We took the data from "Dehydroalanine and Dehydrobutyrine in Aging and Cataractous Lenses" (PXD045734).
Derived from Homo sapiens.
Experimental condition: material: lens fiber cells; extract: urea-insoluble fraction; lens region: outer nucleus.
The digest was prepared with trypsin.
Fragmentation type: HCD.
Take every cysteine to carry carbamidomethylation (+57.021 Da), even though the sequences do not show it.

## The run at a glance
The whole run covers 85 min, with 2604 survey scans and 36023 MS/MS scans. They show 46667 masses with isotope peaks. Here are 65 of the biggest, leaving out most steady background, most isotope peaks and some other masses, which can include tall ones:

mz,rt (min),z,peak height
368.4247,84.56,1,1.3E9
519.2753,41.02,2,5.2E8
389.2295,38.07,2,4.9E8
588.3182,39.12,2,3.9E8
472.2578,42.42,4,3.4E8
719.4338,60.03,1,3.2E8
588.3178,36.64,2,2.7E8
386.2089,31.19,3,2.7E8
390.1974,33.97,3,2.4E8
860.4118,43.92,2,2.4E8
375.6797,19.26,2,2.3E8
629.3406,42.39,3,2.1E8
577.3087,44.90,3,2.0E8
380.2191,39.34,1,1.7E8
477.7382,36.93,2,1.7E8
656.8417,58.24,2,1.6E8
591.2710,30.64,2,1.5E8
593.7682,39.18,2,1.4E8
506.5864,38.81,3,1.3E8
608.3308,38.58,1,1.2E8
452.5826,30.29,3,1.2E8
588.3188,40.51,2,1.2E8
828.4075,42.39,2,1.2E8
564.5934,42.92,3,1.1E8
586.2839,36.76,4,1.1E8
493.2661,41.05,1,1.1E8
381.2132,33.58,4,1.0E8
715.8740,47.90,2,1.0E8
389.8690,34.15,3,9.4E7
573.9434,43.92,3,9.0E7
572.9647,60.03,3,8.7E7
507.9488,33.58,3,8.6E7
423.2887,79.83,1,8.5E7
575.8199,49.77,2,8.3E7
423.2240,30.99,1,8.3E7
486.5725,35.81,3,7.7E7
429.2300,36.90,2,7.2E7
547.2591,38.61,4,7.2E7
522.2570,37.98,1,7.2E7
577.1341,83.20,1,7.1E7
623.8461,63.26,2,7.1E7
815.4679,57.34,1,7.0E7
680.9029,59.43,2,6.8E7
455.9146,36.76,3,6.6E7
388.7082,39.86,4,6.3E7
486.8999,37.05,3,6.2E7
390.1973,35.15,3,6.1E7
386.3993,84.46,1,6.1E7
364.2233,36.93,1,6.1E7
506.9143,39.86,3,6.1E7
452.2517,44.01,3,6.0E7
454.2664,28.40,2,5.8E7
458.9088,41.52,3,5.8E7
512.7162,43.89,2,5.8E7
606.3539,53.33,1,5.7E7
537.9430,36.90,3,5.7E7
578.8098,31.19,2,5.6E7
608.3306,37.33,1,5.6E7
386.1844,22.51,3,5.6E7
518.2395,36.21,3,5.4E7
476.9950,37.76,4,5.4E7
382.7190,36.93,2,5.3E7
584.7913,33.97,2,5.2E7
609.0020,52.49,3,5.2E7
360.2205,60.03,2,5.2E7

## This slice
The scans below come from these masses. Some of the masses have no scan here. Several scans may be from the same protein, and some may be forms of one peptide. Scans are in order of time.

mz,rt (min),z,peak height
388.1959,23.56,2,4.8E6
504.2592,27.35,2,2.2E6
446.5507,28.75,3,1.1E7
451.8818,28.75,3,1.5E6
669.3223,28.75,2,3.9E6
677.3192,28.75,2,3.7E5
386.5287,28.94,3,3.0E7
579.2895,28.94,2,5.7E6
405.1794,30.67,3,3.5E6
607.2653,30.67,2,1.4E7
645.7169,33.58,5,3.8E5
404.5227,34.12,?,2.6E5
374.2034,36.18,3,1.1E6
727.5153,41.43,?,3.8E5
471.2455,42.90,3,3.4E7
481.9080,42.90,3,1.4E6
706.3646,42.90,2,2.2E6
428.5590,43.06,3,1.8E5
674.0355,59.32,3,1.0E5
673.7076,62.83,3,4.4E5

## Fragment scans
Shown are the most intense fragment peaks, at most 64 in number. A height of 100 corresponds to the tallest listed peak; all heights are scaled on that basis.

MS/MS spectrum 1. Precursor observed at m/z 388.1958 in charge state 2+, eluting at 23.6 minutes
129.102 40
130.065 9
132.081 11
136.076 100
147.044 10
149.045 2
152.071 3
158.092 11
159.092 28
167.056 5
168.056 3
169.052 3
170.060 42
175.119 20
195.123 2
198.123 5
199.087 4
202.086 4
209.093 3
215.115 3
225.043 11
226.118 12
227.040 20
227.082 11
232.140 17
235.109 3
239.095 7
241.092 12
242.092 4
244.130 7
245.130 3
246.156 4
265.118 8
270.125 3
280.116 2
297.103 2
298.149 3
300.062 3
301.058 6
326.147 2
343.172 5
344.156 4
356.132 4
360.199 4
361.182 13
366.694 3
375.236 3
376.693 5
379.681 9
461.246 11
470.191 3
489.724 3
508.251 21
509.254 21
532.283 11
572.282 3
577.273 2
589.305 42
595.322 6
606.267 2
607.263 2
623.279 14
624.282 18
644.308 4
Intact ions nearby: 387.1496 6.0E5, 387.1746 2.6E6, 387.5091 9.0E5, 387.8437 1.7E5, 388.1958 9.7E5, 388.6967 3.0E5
Match: WGATNAR
Conf.: 99%
Source protein: Gamma-crystallin D (CRYGD, P07320)
Identified fragments:
129.102 40 unknown
130.065 9 unknown
132.081 11 unknown
136.076 100 unknown
147.044 10 unknown
149.045 2 unknown
152.071 3 unknown
158.092 11 y1-17
159.092 28 imm W
167.056 5 unknown
168.056 3 unknown
169.052 3 unknown
170.060 42 unknown
175.119 20 y1
195.123 2 unknown
198.123 5 unknown
199.087 4 unknown
202.086 4 unknown
209.093 3 unknown
215.115 3 unknown
225.043 11 unknown
226.118 12 unknown
227.040 20 unknown
227.082 11 unknown
232.140 17 unknown
235.109 3 unknown
239.095 7 unknown
241.092 12 unknown
242.092 4 unknown
244.130 7 unknown
245.130 3 unknown
246.156 4 y2
265.118 8 unknown
270.125 3 unknown
280.116 2 unknown
297.103 2 unknown
298.149 3 unknown
300.062 3 unknown
301.058 6 unknown
326.147 2 unknown
343.172 5 y3-17
344.156 4 internal GATN
356.132 4 unknown
360.199 4 y3
361.182 13 unknown
366.694 3 unknown
375.236 3 unknown
376.693 5 unknown
379.681 9 p-17^2+
461.246 11 y4
470.191 3 unknown
489.724 3 unknown
508.251 21 unknown
509.254 21 unknown
532.283 11 y5
572.282 3 y6-17
577.273 2 unknown
589.305 42 y6
595.322 6 unknown
606.267 2 unknown
607.263 2 unknown
623.279 14 unknown
624.282 18 unknown
644.308 4 unknown

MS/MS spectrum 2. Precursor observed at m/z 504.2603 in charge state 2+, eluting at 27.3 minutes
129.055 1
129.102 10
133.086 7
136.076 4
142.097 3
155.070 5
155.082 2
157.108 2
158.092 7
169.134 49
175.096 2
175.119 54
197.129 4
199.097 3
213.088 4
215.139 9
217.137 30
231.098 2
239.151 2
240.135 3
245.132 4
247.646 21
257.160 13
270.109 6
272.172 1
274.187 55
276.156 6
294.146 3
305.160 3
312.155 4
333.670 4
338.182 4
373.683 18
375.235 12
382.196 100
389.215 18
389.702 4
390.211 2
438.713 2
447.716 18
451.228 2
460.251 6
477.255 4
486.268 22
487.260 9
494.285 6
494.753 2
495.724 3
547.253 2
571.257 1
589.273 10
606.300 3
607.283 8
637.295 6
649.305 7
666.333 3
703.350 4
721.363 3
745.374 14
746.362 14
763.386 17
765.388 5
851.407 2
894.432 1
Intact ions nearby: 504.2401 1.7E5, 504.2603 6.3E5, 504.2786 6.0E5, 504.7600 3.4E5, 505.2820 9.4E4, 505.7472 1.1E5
Match: LMPGDYRR
Conf.: 98%
Source protein: Gamma-crystallin D (CRYGD, P07320)
Identified fragments:
129.055 1 unknown
129.102 10 unknown
133.086 7 unknown
136.076 4 imm Y
142.097 3 unknown
155.070 5 unknown
155.082 2 internal PG
157.108 2 y1-18
158.092 7 y1-17
169.134 49 unknown
175.096 2 unknown
175.119 54 y1
197.129 4 unknown
199.097 3 unknown
213.088 4 unknown
215.139 9 unknown
217.137 30 a2
231.098 2 unknown
239.151 2 unknown
240.135 3 unknown
245.132 4 b2
247.646 21 unknown
257.160 13 unknown
270.109 6 internal PGD
272.172 1 unknown
274.187 55 unknown
276.156 6 unknown
294.146 3 unknown
305.160 3 y4^2+
312.155 4 unknown
333.670 4 y5^2+
338.182 4 unknown
373.683 18 y6-17^2+
375.235 12 unknown
382.196 100 y6^2+
389.215 18 unknown
389.702 4 unknown
390.211 2 unknown
438.713 2 y7-18^2+
447.716 18 y7^2+
451.228 2 unknown
460.251 6 unknown
477.255 4 y3-17
486.268 22 unknown
487.260 9 unknown
494.285 6 y3
494.753 2 unknown
495.724 3 unknown
547.253 2 unknown
571.257 1 unknown
589.273 10 internal PGDYR
606.300 3 unknown
607.283 8 unknown
637.295 6 unknown
649.305 7 y5-17
666.333 3 y5
703.350 4 unknown
721.363 3 unknown
745.374 14 y6-18
746.362 14 y6-17
763.386 17 y6
765.388 5 unknown
851.407 2 unknown
894.432 1 y7

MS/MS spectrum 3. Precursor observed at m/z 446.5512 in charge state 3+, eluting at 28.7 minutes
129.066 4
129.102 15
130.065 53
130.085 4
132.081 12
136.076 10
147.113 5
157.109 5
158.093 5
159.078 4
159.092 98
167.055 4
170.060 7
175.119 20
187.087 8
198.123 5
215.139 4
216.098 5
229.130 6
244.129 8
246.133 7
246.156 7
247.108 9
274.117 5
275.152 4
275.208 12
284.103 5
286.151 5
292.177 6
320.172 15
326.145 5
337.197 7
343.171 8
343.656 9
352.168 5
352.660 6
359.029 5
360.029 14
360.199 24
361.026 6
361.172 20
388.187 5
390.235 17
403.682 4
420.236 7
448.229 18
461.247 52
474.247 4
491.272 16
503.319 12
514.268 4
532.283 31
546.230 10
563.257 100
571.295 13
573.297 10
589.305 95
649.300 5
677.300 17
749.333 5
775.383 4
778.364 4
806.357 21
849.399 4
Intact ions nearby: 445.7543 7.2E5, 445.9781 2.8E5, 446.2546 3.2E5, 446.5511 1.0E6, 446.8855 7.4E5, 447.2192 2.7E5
Against scan 1, the neutral mass is about 562.25 Da heavier. The peaks in common include that scan's y1, y2, y3, y4, y5 and y6.
Match: RYQDWGATNAR
Conf.: 99%
Source protein: Gamma-crystallin D (CRYGD, P07320)
Identified fragments:
129.066 4 internal GA
129.102 15 unknown
130.065 53 unknown
130.085 4 unknown
132.081 12 unknown
136.076 10 imm Y
147.113 5 unknown
157.109 5 y1-18
158.093 5 y1-17
159.078 4 unknown
159.092 98 imm W
167.055 4 unknown
170.060 7 unknown
175.119 20 y1
187.087 8 unknown
198.123 5 unknown
215.139 4 unknown
216.098 5 internal TN
229.130 6 y2-17
244.129 8 unknown
246.133 7 unknown
246.156 7 y2
247.108 9 unknown
274.117 5 unknown
275.152 4 unknown
275.208 12 unknown
284.103 5 unknown
286.151 5 y6-18^2+
292.177 6 a2
320.172 15 b2
326.145 5 unknown
337.197 7 unknown
343.171 8 y3-17
343.656 9 unknown
352.168 5 unknown
352.660 6 unknown
359.029 5 unknown
360.029 14 unknown
360.199 24 y3
361.026 6 unknown
361.172 20 unknown
388.187 5 unknown
390.235 17 unknown
403.682 4 b6^2+
420.236 7 a3
448.229 18 b3
461.247 52 y4
474.247 4 unknown
491.272 16 unknown
503.319 12 unknown
514.268 4 y5-18
532.283 31 y5
546.230 10 b4-17
563.257 100 b4
571.295 13 y6-18
573.297 10 unknown
589.305 95 y6
649.300 5 unknown
677.300 17 unknown
749.333 5 b5
775.383 4 y7
778.364 4 a6
806.357 21 b6
849.399 4 unknown

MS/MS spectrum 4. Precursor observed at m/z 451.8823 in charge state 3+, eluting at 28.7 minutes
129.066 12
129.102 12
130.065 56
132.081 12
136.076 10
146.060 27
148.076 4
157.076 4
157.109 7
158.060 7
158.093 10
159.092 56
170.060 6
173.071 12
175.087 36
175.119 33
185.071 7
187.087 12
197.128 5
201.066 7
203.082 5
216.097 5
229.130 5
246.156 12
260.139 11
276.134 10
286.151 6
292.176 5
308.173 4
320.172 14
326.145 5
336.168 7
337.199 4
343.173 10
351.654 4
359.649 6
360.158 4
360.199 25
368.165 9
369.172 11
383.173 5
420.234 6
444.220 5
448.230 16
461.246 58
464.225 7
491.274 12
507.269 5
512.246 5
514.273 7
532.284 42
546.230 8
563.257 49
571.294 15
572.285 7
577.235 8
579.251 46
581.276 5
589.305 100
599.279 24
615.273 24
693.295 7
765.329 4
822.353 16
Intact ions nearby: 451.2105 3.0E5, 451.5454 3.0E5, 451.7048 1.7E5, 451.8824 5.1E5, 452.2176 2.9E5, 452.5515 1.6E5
Relative to scan 3, this peptide measures about 15.99 Da heavier. Shared peaks include that scan's b3, b4, y1, y2, y3, y4, y5 and y6. Moved by the same mass: scan 3's b5 to 765.329, b6 to 822.353.
Match: RYQDW(ox)GATNAR
Conf.: 75%
Source protein: Gamma-crystallin D (CRYGD, P07320), if the peptide is right
Identified fragments:
129.066 12 internal GA
129.102 12 unknown
130.065 56 unknown
132.081 12 unknown
136.076 10 imm Y
146.060 27 unknown
148.076 4 unknown
157.076 4 unknown
157.109 7 y1-18
158.060 7 unknown
158.093 10 y1-17
159.092 56 imm W
170.060 6 unknown
173.071 12 unknown
175.087 36 unknown
175.119 33 y1
185.071 7 unknown
187.087 12 unknown
197.128 5 unknown
201.066 7 unknown
203.082 5 unknown
216.097 5 internal TN
229.130 5 y2-17
246.156 12 y2
260.139 11 unknown
276.134 10 unknown
286.151 6 y6-18^2+
292.176 5 a2
308.173 4 unknown
320.172 14 b2
326.145 5 unknown
336.168 7 unknown
337.199 4 unknown
343.173 10 y3-17
351.654 4 unknown
359.649 6 unknown
360.158 4 unknown
360.199 25 y3
368.165 9 unknown
369.172 11 unknown
383.173 5 b5^2+
420.234 6 a3
444.220 5 y4-17
448.230 16 b3
461.246 58 y4
464.225 7 unknown
491.274 12 unknown
507.269 5 unknown
512.246 5 unknown
514.273 7 y5-18
532.284 42 y5
546.230 8 b4-17
563.257 49 b4
571.294 15 y6-18
572.285 7 unknown
577.235 8 unknown
579.251 46 unknown
581.276 5 unknown
589.305 100 y6
599.279 24 unknown
615.273 24 unknown
693.295 7 unknown
765.329 4 b5
822.353 16 b6

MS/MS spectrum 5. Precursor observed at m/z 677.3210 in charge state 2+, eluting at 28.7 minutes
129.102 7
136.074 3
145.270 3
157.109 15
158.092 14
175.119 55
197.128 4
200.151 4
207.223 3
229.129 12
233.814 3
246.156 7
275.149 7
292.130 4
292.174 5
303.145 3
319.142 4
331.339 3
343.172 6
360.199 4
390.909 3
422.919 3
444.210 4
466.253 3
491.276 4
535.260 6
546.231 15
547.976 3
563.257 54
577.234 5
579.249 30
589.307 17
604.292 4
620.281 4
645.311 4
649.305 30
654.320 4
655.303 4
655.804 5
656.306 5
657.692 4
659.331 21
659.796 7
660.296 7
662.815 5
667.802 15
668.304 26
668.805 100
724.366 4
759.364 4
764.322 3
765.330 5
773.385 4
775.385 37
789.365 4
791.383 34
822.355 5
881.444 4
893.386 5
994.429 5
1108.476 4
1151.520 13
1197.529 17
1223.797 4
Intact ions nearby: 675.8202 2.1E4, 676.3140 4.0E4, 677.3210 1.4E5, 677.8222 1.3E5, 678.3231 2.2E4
Compared with scan 3, the neutral mass is about 16.00 Da heavier. The peaks in common include scan 3's b4, y1, y2, y3 and y6. Moved by the same mass: that scan's b5 to 765.330, b6 to 822.355, y7 to 791.383.
Match: RYQDW(ox)GATNAR
Conf.: 75%
Source protein: Gamma-crystallin D (CRYGD, P07320), if the peptide is right
Identified fragments:
129.102 7 unknown
136.074 3 imm Y
145.270 3 unknown
157.109 15 y1-18
158.092 14 y1-17
175.119 55 y1
197.128 4 unknown
200.151 4 unknown
207.223 3 unknown
229.129 12 y2-17
233.814 3 unknown
246.156 7 y2
275.149 7 unknown
292.130 4 internal YQ
292.174 5 a2
303.145 3 b2-17
319.142 4 unknown
331.339 3 unknown
343.172 6 y3-17
360.199 4 y3
390.909 3 unknown
422.919 3 unknown
444.210 4 unknown
466.253 3 unknown
491.276 4 unknown
535.260 6 a4
546.231 15 b4-17
547.976 3 unknown
563.257 54 b4
577.234 5 unknown
579.249 30 unknown
589.307 17 y6
604.292 4 unknown
620.281 4 unknown
645.311 4 unknown
649.305 30 unknown
654.320 4 unknown
655.303 4 unknown
655.804 5 unknown
656.306 5 unknown
657.692 4 unknown
659.331 21 unknown
659.796 7 unknown
660.296 7 unknown
662.815 5 unknown
667.802 15 unknown
668.304 26 p-18^2+
668.805 100 p-17^2+
724.366 4 unknown
759.364 4 unknown
764.322 3 unknown
765.330 5 b5
773.385 4 unknown
775.385 37 unknown
789.365 4 unknown
791.383 34 y7
822.355 5 b6
881.444 4 unknown
893.386 5 b7
994.429 5 b8
1108.476 4 b9
1151.520 13 unknown
1197.529 17 y10
1223.797 4 unknown

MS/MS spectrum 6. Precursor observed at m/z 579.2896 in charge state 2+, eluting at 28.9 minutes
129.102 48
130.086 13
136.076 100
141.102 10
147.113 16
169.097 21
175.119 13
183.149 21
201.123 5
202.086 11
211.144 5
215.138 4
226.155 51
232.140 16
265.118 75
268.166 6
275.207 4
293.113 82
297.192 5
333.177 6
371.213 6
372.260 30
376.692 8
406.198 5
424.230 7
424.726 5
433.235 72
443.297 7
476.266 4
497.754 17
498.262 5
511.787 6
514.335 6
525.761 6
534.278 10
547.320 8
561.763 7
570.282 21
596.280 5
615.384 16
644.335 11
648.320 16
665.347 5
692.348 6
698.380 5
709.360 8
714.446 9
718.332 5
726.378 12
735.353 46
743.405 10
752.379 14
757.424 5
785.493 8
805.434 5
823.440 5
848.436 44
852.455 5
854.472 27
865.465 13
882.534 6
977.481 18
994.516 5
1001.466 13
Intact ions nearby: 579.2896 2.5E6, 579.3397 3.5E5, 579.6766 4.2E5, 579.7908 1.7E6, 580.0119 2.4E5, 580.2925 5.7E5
Match: YELSNYRGR
Conf.: 99%
Source protein: Gamma-crystallin D (CRYGD, P07320)
Identified fragments:
129.102 48 unknown
130.086 13 unknown
136.076 100 imm Y
141.102 10 unknown
147.113 16 unknown
169.097 21 unknown
175.119 13 y1
183.149 21 unknown
201.123 5 internal LS
202.086 11 unknown
211.144 5 unknown
215.138 4 unknown
226.155 51 unknown
232.140 16 y2
265.118 75 a2
268.166 6 unknown
275.207 4 unknown
293.113 82 b2
297.192 5 unknown
333.177 6 y5^2+
371.213 6 y3-17
372.260 30 unknown
376.692 8 y6^2+
406.198 5 b3
424.230 7 y7-18^2+
424.726 5 y7-17^2+
433.235 72 y7^2+
443.297 7 unknown
476.266 4 unknown
497.754 17 y8^2+
498.262 5 unknown
511.787 6 unknown
514.335 6 unknown
525.761 6 unknown
534.278 10 y4-17
547.320 8 unknown
561.763 7 unknown
570.282 21 p-18^2+
596.280 5 unknown
615.384 16 unknown
644.335 11 unknown
648.320 16 y5-17
665.347 5 y5
692.348 6 unknown
698.380 5 unknown
709.360 8 unknown
714.446 9 unknown
718.332 5 unknown
726.378 12 unknown
735.353 46 y6-17
743.405 10 unknown
752.379 14 y6
757.424 5 unknown
785.493 8 unknown
805.434 5 unknown
823.440 5 unknown
848.436 44 y7-17
852.455 5 unknown
854.472 27 unknown
865.465 13 y7
882.534 6 unknown
977.481 18 y8-17
994.516 5 unknown
1001.466 13 unknown

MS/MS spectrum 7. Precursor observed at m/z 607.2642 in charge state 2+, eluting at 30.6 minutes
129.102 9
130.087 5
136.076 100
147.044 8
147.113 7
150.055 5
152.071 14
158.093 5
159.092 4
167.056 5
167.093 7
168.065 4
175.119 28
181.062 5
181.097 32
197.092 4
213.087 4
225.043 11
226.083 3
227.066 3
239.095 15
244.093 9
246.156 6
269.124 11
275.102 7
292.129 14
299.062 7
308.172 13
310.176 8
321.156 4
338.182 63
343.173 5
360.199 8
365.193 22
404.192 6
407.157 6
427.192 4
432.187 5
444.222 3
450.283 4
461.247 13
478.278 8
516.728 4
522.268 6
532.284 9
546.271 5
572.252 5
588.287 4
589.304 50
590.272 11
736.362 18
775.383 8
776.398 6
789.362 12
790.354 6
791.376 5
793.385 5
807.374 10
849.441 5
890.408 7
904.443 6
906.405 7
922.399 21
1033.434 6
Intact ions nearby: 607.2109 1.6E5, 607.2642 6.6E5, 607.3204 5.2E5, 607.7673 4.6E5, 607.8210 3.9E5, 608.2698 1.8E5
Against scan 3, the neutral mass is about 124.12 Da lighter. The peaks in common include scan 3's y1, y2, y3, y4, y5 and y6.
Match: YQDW(diox)GATNAR
Conf.: 90%
Source protein: Gamma-crystallin D (CRYGD, P07320)
Identified fragments:
129.102 9 unknown
130.087 5 unknown
136.076 100 imm Y
147.044 8 unknown
147.113 7 unknown
150.055 5 unknown
152.071 14 unknown
158.093 5 y1-17
159.092 4 imm W
167.056 5 unknown
167.093 7 unknown
168.065 4 unknown
175.119 28 y1
181.062 5 unknown
181.097 32 unknown
197.092 4 unknown
213.087 4 unknown
225.043 11 unknown
226.083 3 unknown
227.066 3 unknown
239.095 15 unknown
244.093 9 internal QD
246.156 6 y2
269.124 11 unknown
275.102 7 b2-17
292.129 14 b2
299.062 7 unknown
308.172 13 unknown
310.176 8 unknown
321.156 4 unknown
338.182 63 unknown
343.173 5 y3-17
360.199 8 y3
365.193 22 unknown
404.192 6 y7^2+
407.157 6 b3
427.192 4 unknown
432.187 5 unknown
444.222 3 y4-17
450.283 4 unknown
461.247 13 y4
478.278 8 unknown
516.728 4 y9-18^2+
522.268 6 unknown
532.284 9 y5
546.271 5 unknown
572.252 5 unknown
588.287 4 unknown
589.304 50 y6
590.272 11 unknown
736.362 18 unknown
775.383 8 unknown
776.398 6 unknown
789.362 12 y7-18
790.354 6 y7-17
791.376 5 unknown
793.385 5 unknown
807.374 10 y7
849.441 5 unknown
890.408 7 unknown
904.443 6 unknown
906.405 7 unknown
922.399 21 y8
1033.434 6 y9-17

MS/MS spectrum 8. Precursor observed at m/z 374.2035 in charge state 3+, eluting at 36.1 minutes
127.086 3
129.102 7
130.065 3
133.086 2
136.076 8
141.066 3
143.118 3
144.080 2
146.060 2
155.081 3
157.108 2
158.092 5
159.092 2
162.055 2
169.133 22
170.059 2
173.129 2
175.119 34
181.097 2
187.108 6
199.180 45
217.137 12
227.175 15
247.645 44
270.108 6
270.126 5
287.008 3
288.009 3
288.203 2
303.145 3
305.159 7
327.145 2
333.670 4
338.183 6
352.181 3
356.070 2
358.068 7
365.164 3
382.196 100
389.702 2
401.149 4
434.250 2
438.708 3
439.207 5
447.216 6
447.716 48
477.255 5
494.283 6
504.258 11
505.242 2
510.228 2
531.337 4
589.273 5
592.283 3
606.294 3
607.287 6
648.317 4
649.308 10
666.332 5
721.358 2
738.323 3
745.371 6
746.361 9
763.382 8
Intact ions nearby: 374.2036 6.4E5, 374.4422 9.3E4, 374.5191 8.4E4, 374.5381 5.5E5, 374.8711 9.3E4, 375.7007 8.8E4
Compared with scan 2, this peptide measures about 113.08 Da heavier. Recurring here: that scan's y1, y3, y4^2+, y5, y5^2+, y6, y6^2+ and y7^2+.
Match: LLMPGDYRR
Conf.: 99%
Source protein: Gamma-crystallin D (CRYGD, P07320)
Identified fragments:
127.086 3 internal PG-28
129.102 7 unknown
130.065 3 unknown
133.086 2 unknown
136.076 8 imm Y
141.066 3 unknown
143.118 3 unknown
144.080 2 unknown
146.060 2 unknown
155.081 3 internal PG
157.108 2 y1-18
158.092 5 y1-17
159.092 2 unknown
162.055 2 unknown
169.133 22 unknown
170.059 2 unknown
173.129 2 unknown
175.119 34 y1
181.097 2 unknown
187.108 6 unknown
199.180 45 a2
217.137 12 unknown
227.175 15 b2
247.645 44 y3^2+
270.108 6 internal PGD
270.126 5 unknown
287.008 3 unknown
288.009 3 unknown
288.203 2 unknown
303.145 3 unknown
305.159 7 y4^2+
327.145 2 unknown
333.670 4 y5^2+
338.183 6 unknown
352.181 3 unknown
356.070 2 unknown
358.068 7 unknown
365.164 3 unknown
382.196 100 y6^2+
389.702 2 unknown
401.149 4 internal MPGD
434.250 2 unknown
438.708 3 y7-18^2+
439.207 5 y7-17^2+
447.216 6 unknown
447.716 48 y7^2+
477.255 5 y3-17
494.283 6 y3
504.258 11 y8^2+
505.242 2 unknown
510.228 2 unknown
531.337 4 unknown
589.273 5 internal PGDYR
592.283 3 y4-17
606.294 3 unknown
607.287 6 unknown
648.317 4 y5-18
649.308 10 y5-17
666.332 5 y5
721.358 2 unknown
738.323 3 unknown
745.371 6 y6-18
746.361 9 y6-17
763.382 8 y6

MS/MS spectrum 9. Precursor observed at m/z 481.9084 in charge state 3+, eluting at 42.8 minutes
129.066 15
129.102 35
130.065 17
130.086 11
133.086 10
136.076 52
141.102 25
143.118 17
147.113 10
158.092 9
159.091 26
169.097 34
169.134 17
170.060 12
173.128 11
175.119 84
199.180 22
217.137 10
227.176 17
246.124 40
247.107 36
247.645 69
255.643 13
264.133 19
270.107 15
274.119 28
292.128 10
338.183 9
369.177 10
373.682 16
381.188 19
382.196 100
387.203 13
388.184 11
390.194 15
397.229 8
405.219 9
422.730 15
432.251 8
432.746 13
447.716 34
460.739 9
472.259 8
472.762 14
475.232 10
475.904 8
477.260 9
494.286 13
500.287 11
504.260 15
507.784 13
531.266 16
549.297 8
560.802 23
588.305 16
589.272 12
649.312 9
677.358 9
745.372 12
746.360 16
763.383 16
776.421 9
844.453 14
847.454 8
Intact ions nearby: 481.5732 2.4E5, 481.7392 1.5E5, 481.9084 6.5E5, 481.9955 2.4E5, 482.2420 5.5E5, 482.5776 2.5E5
Match: unknown

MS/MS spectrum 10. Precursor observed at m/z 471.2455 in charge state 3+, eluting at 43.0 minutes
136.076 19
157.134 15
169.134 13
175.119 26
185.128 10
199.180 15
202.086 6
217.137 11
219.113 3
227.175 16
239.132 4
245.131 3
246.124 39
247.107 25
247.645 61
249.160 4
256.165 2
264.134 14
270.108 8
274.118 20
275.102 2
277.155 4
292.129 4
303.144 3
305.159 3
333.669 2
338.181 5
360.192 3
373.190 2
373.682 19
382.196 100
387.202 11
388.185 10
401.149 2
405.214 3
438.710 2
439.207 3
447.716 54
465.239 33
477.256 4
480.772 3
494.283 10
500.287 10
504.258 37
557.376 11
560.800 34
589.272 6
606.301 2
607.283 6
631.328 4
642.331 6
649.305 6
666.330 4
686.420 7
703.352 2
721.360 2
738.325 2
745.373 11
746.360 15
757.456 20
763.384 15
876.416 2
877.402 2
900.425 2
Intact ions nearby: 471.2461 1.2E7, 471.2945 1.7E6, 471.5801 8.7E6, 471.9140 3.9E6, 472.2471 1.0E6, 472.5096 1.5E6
Relative to scan 8, the neutral mass is about 291.13 Da heavier. The peaks in common include scan 8's y3^2+, y4^2+, y5, y5^2+, y6, y6^2+, y7^2+ and y8^2+.
Match: QYLLMPGDYRR
Conf.: 99%
Source protein: Gamma-crystallin D (CRYGD, P07320)
Identified fragments:
136.076 19 imm Y
157.134 15 unknown
169.134 13 unknown
175.119 26 y1
185.128 10 unknown
199.180 15 internal LL-28
202.086 6 unknown
217.137 11 internal LM-28
219.113 3 unknown
227.175 16 internal LL
239.132 4 y3-17^2+
245.131 3 internal LM
246.124 39 unknown
247.107 25 unknown
247.645 61 y3^2+
249.160 4 internal YL-28
256.165 2 unknown
264.134 14 a2
270.108 8 internal PGD
274.118 20 b2-18
275.102 2 b2-17
277.155 4 internal YL
292.129 4 b2
303.144 3 unknown
305.159 3 y4^2+
333.669 2 y5^2+
338.181 5 unknown
360.192 3 unknown
373.190 2 y6-18^2+
373.682 19 y6-17^2+
382.196 100 y6^2+
387.202 11 b3-18
388.185 10 b3-17
401.149 2 internal MPGD
405.214 3 b3
438.710 2 y7-18^2+
439.207 3 y7-17^2+
447.716 54 y7^2+
465.239 33 p-18^3+
477.256 4 y3-17
480.772 3 unknown
494.283 10 y3
500.287 10 b4-18
504.258 37 y8^2+
557.376 11 unknown
560.800 34 y9^2+
589.272 6 internal PGDYR
606.301 2 unknown
607.283 6 unknown
631.328 4 b5-18
642.331 6 y10^2+
649.305 6 y5-17
666.330 4 y5
686.420 7 unknown
703.352 2 unknown
721.360 2 unknown
738.325 2 unknown
745.373 11 y6-18
746.360 15 y6-17
757.456 20 unknown
763.384 15 y6
876.416 2 y7-18
877.402 2 y7-17
900.425 2 b8-18

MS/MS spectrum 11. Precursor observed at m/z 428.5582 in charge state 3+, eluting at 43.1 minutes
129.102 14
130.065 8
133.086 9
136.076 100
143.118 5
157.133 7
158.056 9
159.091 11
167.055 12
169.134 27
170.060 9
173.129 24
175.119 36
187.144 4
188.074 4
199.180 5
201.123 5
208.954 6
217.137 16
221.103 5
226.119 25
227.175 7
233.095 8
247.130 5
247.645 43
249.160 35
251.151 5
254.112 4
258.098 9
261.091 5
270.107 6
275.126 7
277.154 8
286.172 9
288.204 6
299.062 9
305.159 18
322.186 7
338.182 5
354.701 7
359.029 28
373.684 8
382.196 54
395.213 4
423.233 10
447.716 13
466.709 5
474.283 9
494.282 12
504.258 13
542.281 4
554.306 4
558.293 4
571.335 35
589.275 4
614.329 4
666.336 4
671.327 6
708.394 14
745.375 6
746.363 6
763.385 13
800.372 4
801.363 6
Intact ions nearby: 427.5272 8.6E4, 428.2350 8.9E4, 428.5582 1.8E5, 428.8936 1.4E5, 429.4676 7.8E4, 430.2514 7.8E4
Against scan 10, the neutral mass is about 128.06 Da lighter. The peaks in common include scan 10's y3, y3^2+, y4^2+, y5, y6, y6^2+, y7^2+ and y8^2+. Shifted by that mass: scan 10's b3 to 277.154 (b2 here).
Match: YLLMPGDYRR
Conf.: 99%
Source protein: Gamma-crystallin D (CRYGD, P07320)
Identified fragments:
129.102 14 unknown
130.065 8 unknown
133.086 9 unknown
136.076 100 imm Y
143.118 5 unknown
157.133 7 unknown
158.056 9 unknown
159.091 11 unknown
167.055 12 unknown
169.134 27 unknown
170.060 9 unknown
173.129 24 unknown
175.119 36 y1
187.144 4 unknown
188.074 4 unknown
199.180 5 internal LL-28
201.123 5 unknown
208.954 6 unknown
217.137 16 unknown
221.103 5 unknown
226.119 25 unknown
227.175 7 internal LL
233.095 8 unknown
247.130 5 unknown
247.645 43 y3^2+
249.160 35 a2
251.151 5 unknown
254.112 4 unknown
258.098 9 unknown
261.091 5 unknown
270.107 6 internal PGD
275.126 7 unknown
277.154 8 b2
286.172 9 unknown
288.204 6 unknown
299.062 9 unknown
305.159 18 y4^2+
322.186 7 unknown
338.182 5 unknown
354.701 7 unknown
359.029 28 unknown
373.684 8 y6-17^2+
382.196 54 y6^2+
395.213 4 unknown
423.233 10 unknown
447.716 13 y7^2+
466.709 5 unknown
474.283 9 unknown
494.282 12 y3
504.258 13 y8^2+
542.281 4 unknown
554.306 4 unknown
558.293 4 unknown
571.335 35 unknown
589.275 4 internal PGDYR
614.329 4 unknown
666.336 4 y5
671.327 6 unknown
708.394 14 unknown
745.375 6 y6-18
746.363 6 y6-17
763.385 13 y6
800.372 4 unknown
801.363 6 unknown

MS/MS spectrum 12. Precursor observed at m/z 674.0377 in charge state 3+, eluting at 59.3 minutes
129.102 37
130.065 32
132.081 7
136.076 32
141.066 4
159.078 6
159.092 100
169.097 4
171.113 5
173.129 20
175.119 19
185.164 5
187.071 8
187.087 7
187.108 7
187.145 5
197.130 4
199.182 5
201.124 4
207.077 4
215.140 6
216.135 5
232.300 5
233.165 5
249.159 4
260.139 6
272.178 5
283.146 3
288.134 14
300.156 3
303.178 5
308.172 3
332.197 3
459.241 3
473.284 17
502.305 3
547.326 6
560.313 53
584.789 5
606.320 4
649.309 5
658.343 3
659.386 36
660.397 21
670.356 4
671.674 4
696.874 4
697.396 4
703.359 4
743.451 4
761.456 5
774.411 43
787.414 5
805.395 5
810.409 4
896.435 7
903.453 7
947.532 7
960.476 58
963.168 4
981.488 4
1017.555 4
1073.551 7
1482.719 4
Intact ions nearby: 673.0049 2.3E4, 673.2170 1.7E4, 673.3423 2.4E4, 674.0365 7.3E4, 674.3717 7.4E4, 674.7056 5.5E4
Match: SKFALITWIGEN(deam)VSGLQR
Conf.: 99%
Source protein: Coactosin-like protein (COTL1, Q14019)
Identified fragments:
129.102 37 unknown
130.065 32 unknown
132.081 7 unknown
136.076 32 unknown
141.066 4 unknown
159.078 6 internal GE-28
159.092 100 imm W
169.097 4 internal VS-18
171.113 5 internal IG
173.129 20 unknown
175.119 19 y1
185.164 5 unknown
187.071 8 internal GE
187.087 7 unknown
187.108 7 internal VS
187.145 5 internal IT-28
197.130 4 internal IT-18
199.182 5 unknown
201.124 4 unknown
207.077 4 unknown
215.140 6 internal IT
216.135 5 b2
232.300 5 unknown
233.165 5 unknown
249.159 4 unknown
260.139 6 internal TW-28
272.178 5 unknown
283.146 3 unknown
288.134 14 internal TW
300.156 3 internal IGE
303.178 5 y2
308.172 3 unknown
332.197 3 internal FAL
459.241 3 unknown
473.284 17 y4
502.305 3 unknown
547.326 6 b5
560.313 53 y5
584.789 5 unknown
606.320 4 unknown
649.309 5 unknown
658.343 3 unknown
659.386 36 y6
660.397 21 unknown
670.356 4 unknown
671.674 4 unknown
696.874 4 unknown
697.396 4 unknown
703.359 4 unknown
743.451 4 b7-18
761.456 5 b7
774.411 43 y7
787.414 5 unknown
805.395 5 unknown
810.409 4 unknown
896.435 7 unknown
903.453 7 y8
947.532 7 b8
960.476 58 y9
963.168 4 unknown
981.488 4 unknown
1017.555 4 unknown
1073.551 7 y10
1482.719 4 unknown

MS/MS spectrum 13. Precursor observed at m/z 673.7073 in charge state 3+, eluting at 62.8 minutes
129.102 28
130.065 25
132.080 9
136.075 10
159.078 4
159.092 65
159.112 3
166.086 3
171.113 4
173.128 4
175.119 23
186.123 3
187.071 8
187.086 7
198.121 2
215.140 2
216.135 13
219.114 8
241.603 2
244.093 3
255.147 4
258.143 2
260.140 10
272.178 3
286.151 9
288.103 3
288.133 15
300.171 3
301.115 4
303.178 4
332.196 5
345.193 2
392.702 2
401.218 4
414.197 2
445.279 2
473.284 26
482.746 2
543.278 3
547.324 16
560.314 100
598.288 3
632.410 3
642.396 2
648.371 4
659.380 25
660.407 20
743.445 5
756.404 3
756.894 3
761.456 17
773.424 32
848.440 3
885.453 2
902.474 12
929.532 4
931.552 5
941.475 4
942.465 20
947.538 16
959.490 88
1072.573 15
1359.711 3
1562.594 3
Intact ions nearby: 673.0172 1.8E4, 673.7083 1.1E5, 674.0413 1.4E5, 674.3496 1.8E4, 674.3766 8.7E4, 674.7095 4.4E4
Against scan 12, this peptide measures about 0.99 Da lighter. Shared peaks include scan 12's b5, b7, b8, y1, y2, y4, y5 and y6. Shifted by that mass: that scan's y7 to 773.424, y8 to 902.474, y9 to 959.490, y10 to 1072.573.
Match: SKFALITWIGENVSGLQR
Conf.: 99%
Source protein: Coactosin-like protein (COTL1, Q14019)
Identified fragments:
129.102 28 unknown
130.065 25 unknown
132.080 9 unknown
136.075 10 unknown
159.078 4 internal GE-28
159.092 65 imm W
159.112 3 unknown
166.086 3 unknown
171.113 4 internal IG
173.128 4 unknown
175.119 23 y1
186.123 3 unknown
187.071 8 internal GE
187.086 7 unknown
198.121 2 b2-18
215.140 2 internal IT
216.135 13 b2
219.114 8 internal FA
241.603 2 unknown
244.093 3 internal EN
255.147 4 unknown
258.143 2 internal SGL
260.140 10 internal TW-28
272.178 3 internal WI-28
286.151 9 y2-17
288.103 3 unknown
288.133 15 internal TW
300.171 3 internal WI
301.115 4 internal GEN
303.178 4 y2
332.196 5 internal FAL
345.193 2 b3-18
392.702 2 unknown
401.218 4 internal ITW
414.197 2 internal IGEN
445.279 2 internal FALI
473.284 26 y4
482.746 2 unknown
543.278 3 unknown
547.324 16 b5
560.314 100 y5
598.288 3 unknown
632.410 3 a6
642.396 2 b6-18
648.371 4 unknown
659.380 25 y6
660.407 20 b6
743.445 5 b7-18
756.404 3 y7-17
756.894 3 unknown
761.456 17 b7
773.424 32 y7
848.440 3 unknown
885.453 2 unknown
902.474 12 y8
929.532 4 b8-18
931.552 5 unknown
941.475 4 y9-18
942.465 20 y9-17
947.538 16 b8
959.490 88 y9
1072.573 15 y10
1359.711 3 y12
1562.594 3 unknown

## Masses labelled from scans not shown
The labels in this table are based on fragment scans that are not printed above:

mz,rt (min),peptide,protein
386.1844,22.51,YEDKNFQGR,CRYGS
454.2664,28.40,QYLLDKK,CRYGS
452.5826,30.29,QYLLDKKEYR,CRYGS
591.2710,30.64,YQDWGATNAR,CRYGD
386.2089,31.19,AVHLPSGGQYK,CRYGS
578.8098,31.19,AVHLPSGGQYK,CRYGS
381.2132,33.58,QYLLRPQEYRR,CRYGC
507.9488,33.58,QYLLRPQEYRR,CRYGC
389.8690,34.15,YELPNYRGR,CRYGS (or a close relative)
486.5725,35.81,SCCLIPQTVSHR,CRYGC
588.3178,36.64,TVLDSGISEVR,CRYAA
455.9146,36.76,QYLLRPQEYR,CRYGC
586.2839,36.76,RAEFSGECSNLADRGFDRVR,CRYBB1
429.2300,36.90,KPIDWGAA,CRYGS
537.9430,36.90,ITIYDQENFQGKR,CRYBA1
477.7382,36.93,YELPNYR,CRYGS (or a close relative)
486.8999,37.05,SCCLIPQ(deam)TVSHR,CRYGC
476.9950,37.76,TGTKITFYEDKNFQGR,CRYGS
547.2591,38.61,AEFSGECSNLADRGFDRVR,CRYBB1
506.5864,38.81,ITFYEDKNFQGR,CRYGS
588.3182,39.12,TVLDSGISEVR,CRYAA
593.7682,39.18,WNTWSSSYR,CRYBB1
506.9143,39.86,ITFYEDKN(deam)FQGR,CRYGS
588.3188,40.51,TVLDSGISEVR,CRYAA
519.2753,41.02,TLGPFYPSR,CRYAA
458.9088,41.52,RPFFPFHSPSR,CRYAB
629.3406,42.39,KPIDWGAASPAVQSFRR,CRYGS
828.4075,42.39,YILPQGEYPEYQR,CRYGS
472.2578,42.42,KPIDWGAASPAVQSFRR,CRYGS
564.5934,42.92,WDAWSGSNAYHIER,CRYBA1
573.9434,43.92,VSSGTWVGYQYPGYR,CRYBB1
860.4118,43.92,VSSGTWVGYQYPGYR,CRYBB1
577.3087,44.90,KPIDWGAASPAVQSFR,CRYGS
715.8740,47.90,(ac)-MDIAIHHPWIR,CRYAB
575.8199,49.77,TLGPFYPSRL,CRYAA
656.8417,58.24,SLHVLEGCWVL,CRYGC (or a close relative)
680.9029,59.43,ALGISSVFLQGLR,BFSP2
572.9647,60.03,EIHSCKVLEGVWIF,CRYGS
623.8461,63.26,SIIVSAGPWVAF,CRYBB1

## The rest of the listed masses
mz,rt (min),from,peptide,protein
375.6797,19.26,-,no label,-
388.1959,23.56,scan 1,WGATNAR,CRYGD
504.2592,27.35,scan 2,LMPGDYRR,CRYGD
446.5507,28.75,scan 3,RYQDWGATNAR,CRYGD
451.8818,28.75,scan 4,RYQDW(ox)GATNAR (uncertain),"CRYGD, if the peptide is right"
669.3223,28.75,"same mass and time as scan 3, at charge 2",RYQDWGATNAR,CRYGD
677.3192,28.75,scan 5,RYQDW(ox)GATNAR (uncertain),"CRYGD, if the peptide is right"
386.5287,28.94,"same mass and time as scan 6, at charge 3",YELSNYRGR,CRYGD
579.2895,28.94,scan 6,YELSNYRGR,CRYGD
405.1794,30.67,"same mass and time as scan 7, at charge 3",YQDW(diox)GATNAR,CRYGD
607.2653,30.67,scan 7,YQDW(diox)GATNAR,CRYGD
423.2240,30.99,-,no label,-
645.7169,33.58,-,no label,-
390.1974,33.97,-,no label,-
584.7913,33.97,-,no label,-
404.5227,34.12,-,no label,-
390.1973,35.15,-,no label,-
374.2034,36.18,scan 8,LLMPGDYRR,CRYGD
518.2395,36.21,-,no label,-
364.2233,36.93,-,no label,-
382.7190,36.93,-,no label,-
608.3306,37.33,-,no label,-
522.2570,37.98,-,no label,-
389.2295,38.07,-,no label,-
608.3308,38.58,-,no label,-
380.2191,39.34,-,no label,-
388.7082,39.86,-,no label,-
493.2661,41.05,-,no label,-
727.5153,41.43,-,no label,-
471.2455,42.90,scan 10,QYLLMPGDYRR,CRYGD
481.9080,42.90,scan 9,no label,-
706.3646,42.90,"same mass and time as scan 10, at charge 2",QYLLMPGDYRR,CRYGD
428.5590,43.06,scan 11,YLLMPGDYRR,CRYGD
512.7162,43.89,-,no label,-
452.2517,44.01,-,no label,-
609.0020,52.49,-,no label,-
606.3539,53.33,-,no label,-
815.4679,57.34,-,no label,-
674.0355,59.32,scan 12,SKFALITWIGEN(deam)VSGLQR,COTL1
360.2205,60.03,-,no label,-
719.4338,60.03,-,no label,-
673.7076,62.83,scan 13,SKFALITWIGENVSGLQR,COTL1
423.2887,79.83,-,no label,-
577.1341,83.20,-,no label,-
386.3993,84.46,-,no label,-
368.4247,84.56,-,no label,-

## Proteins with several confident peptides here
- Scans 1, 2, 3, 6, 7, 8, 10 and 11: 8 peptides of Gamma-crystallin D (CRYGD, P07320). These scans cover residues 134-163 of its 174 residues. Scans 4 and 5 may belong here too.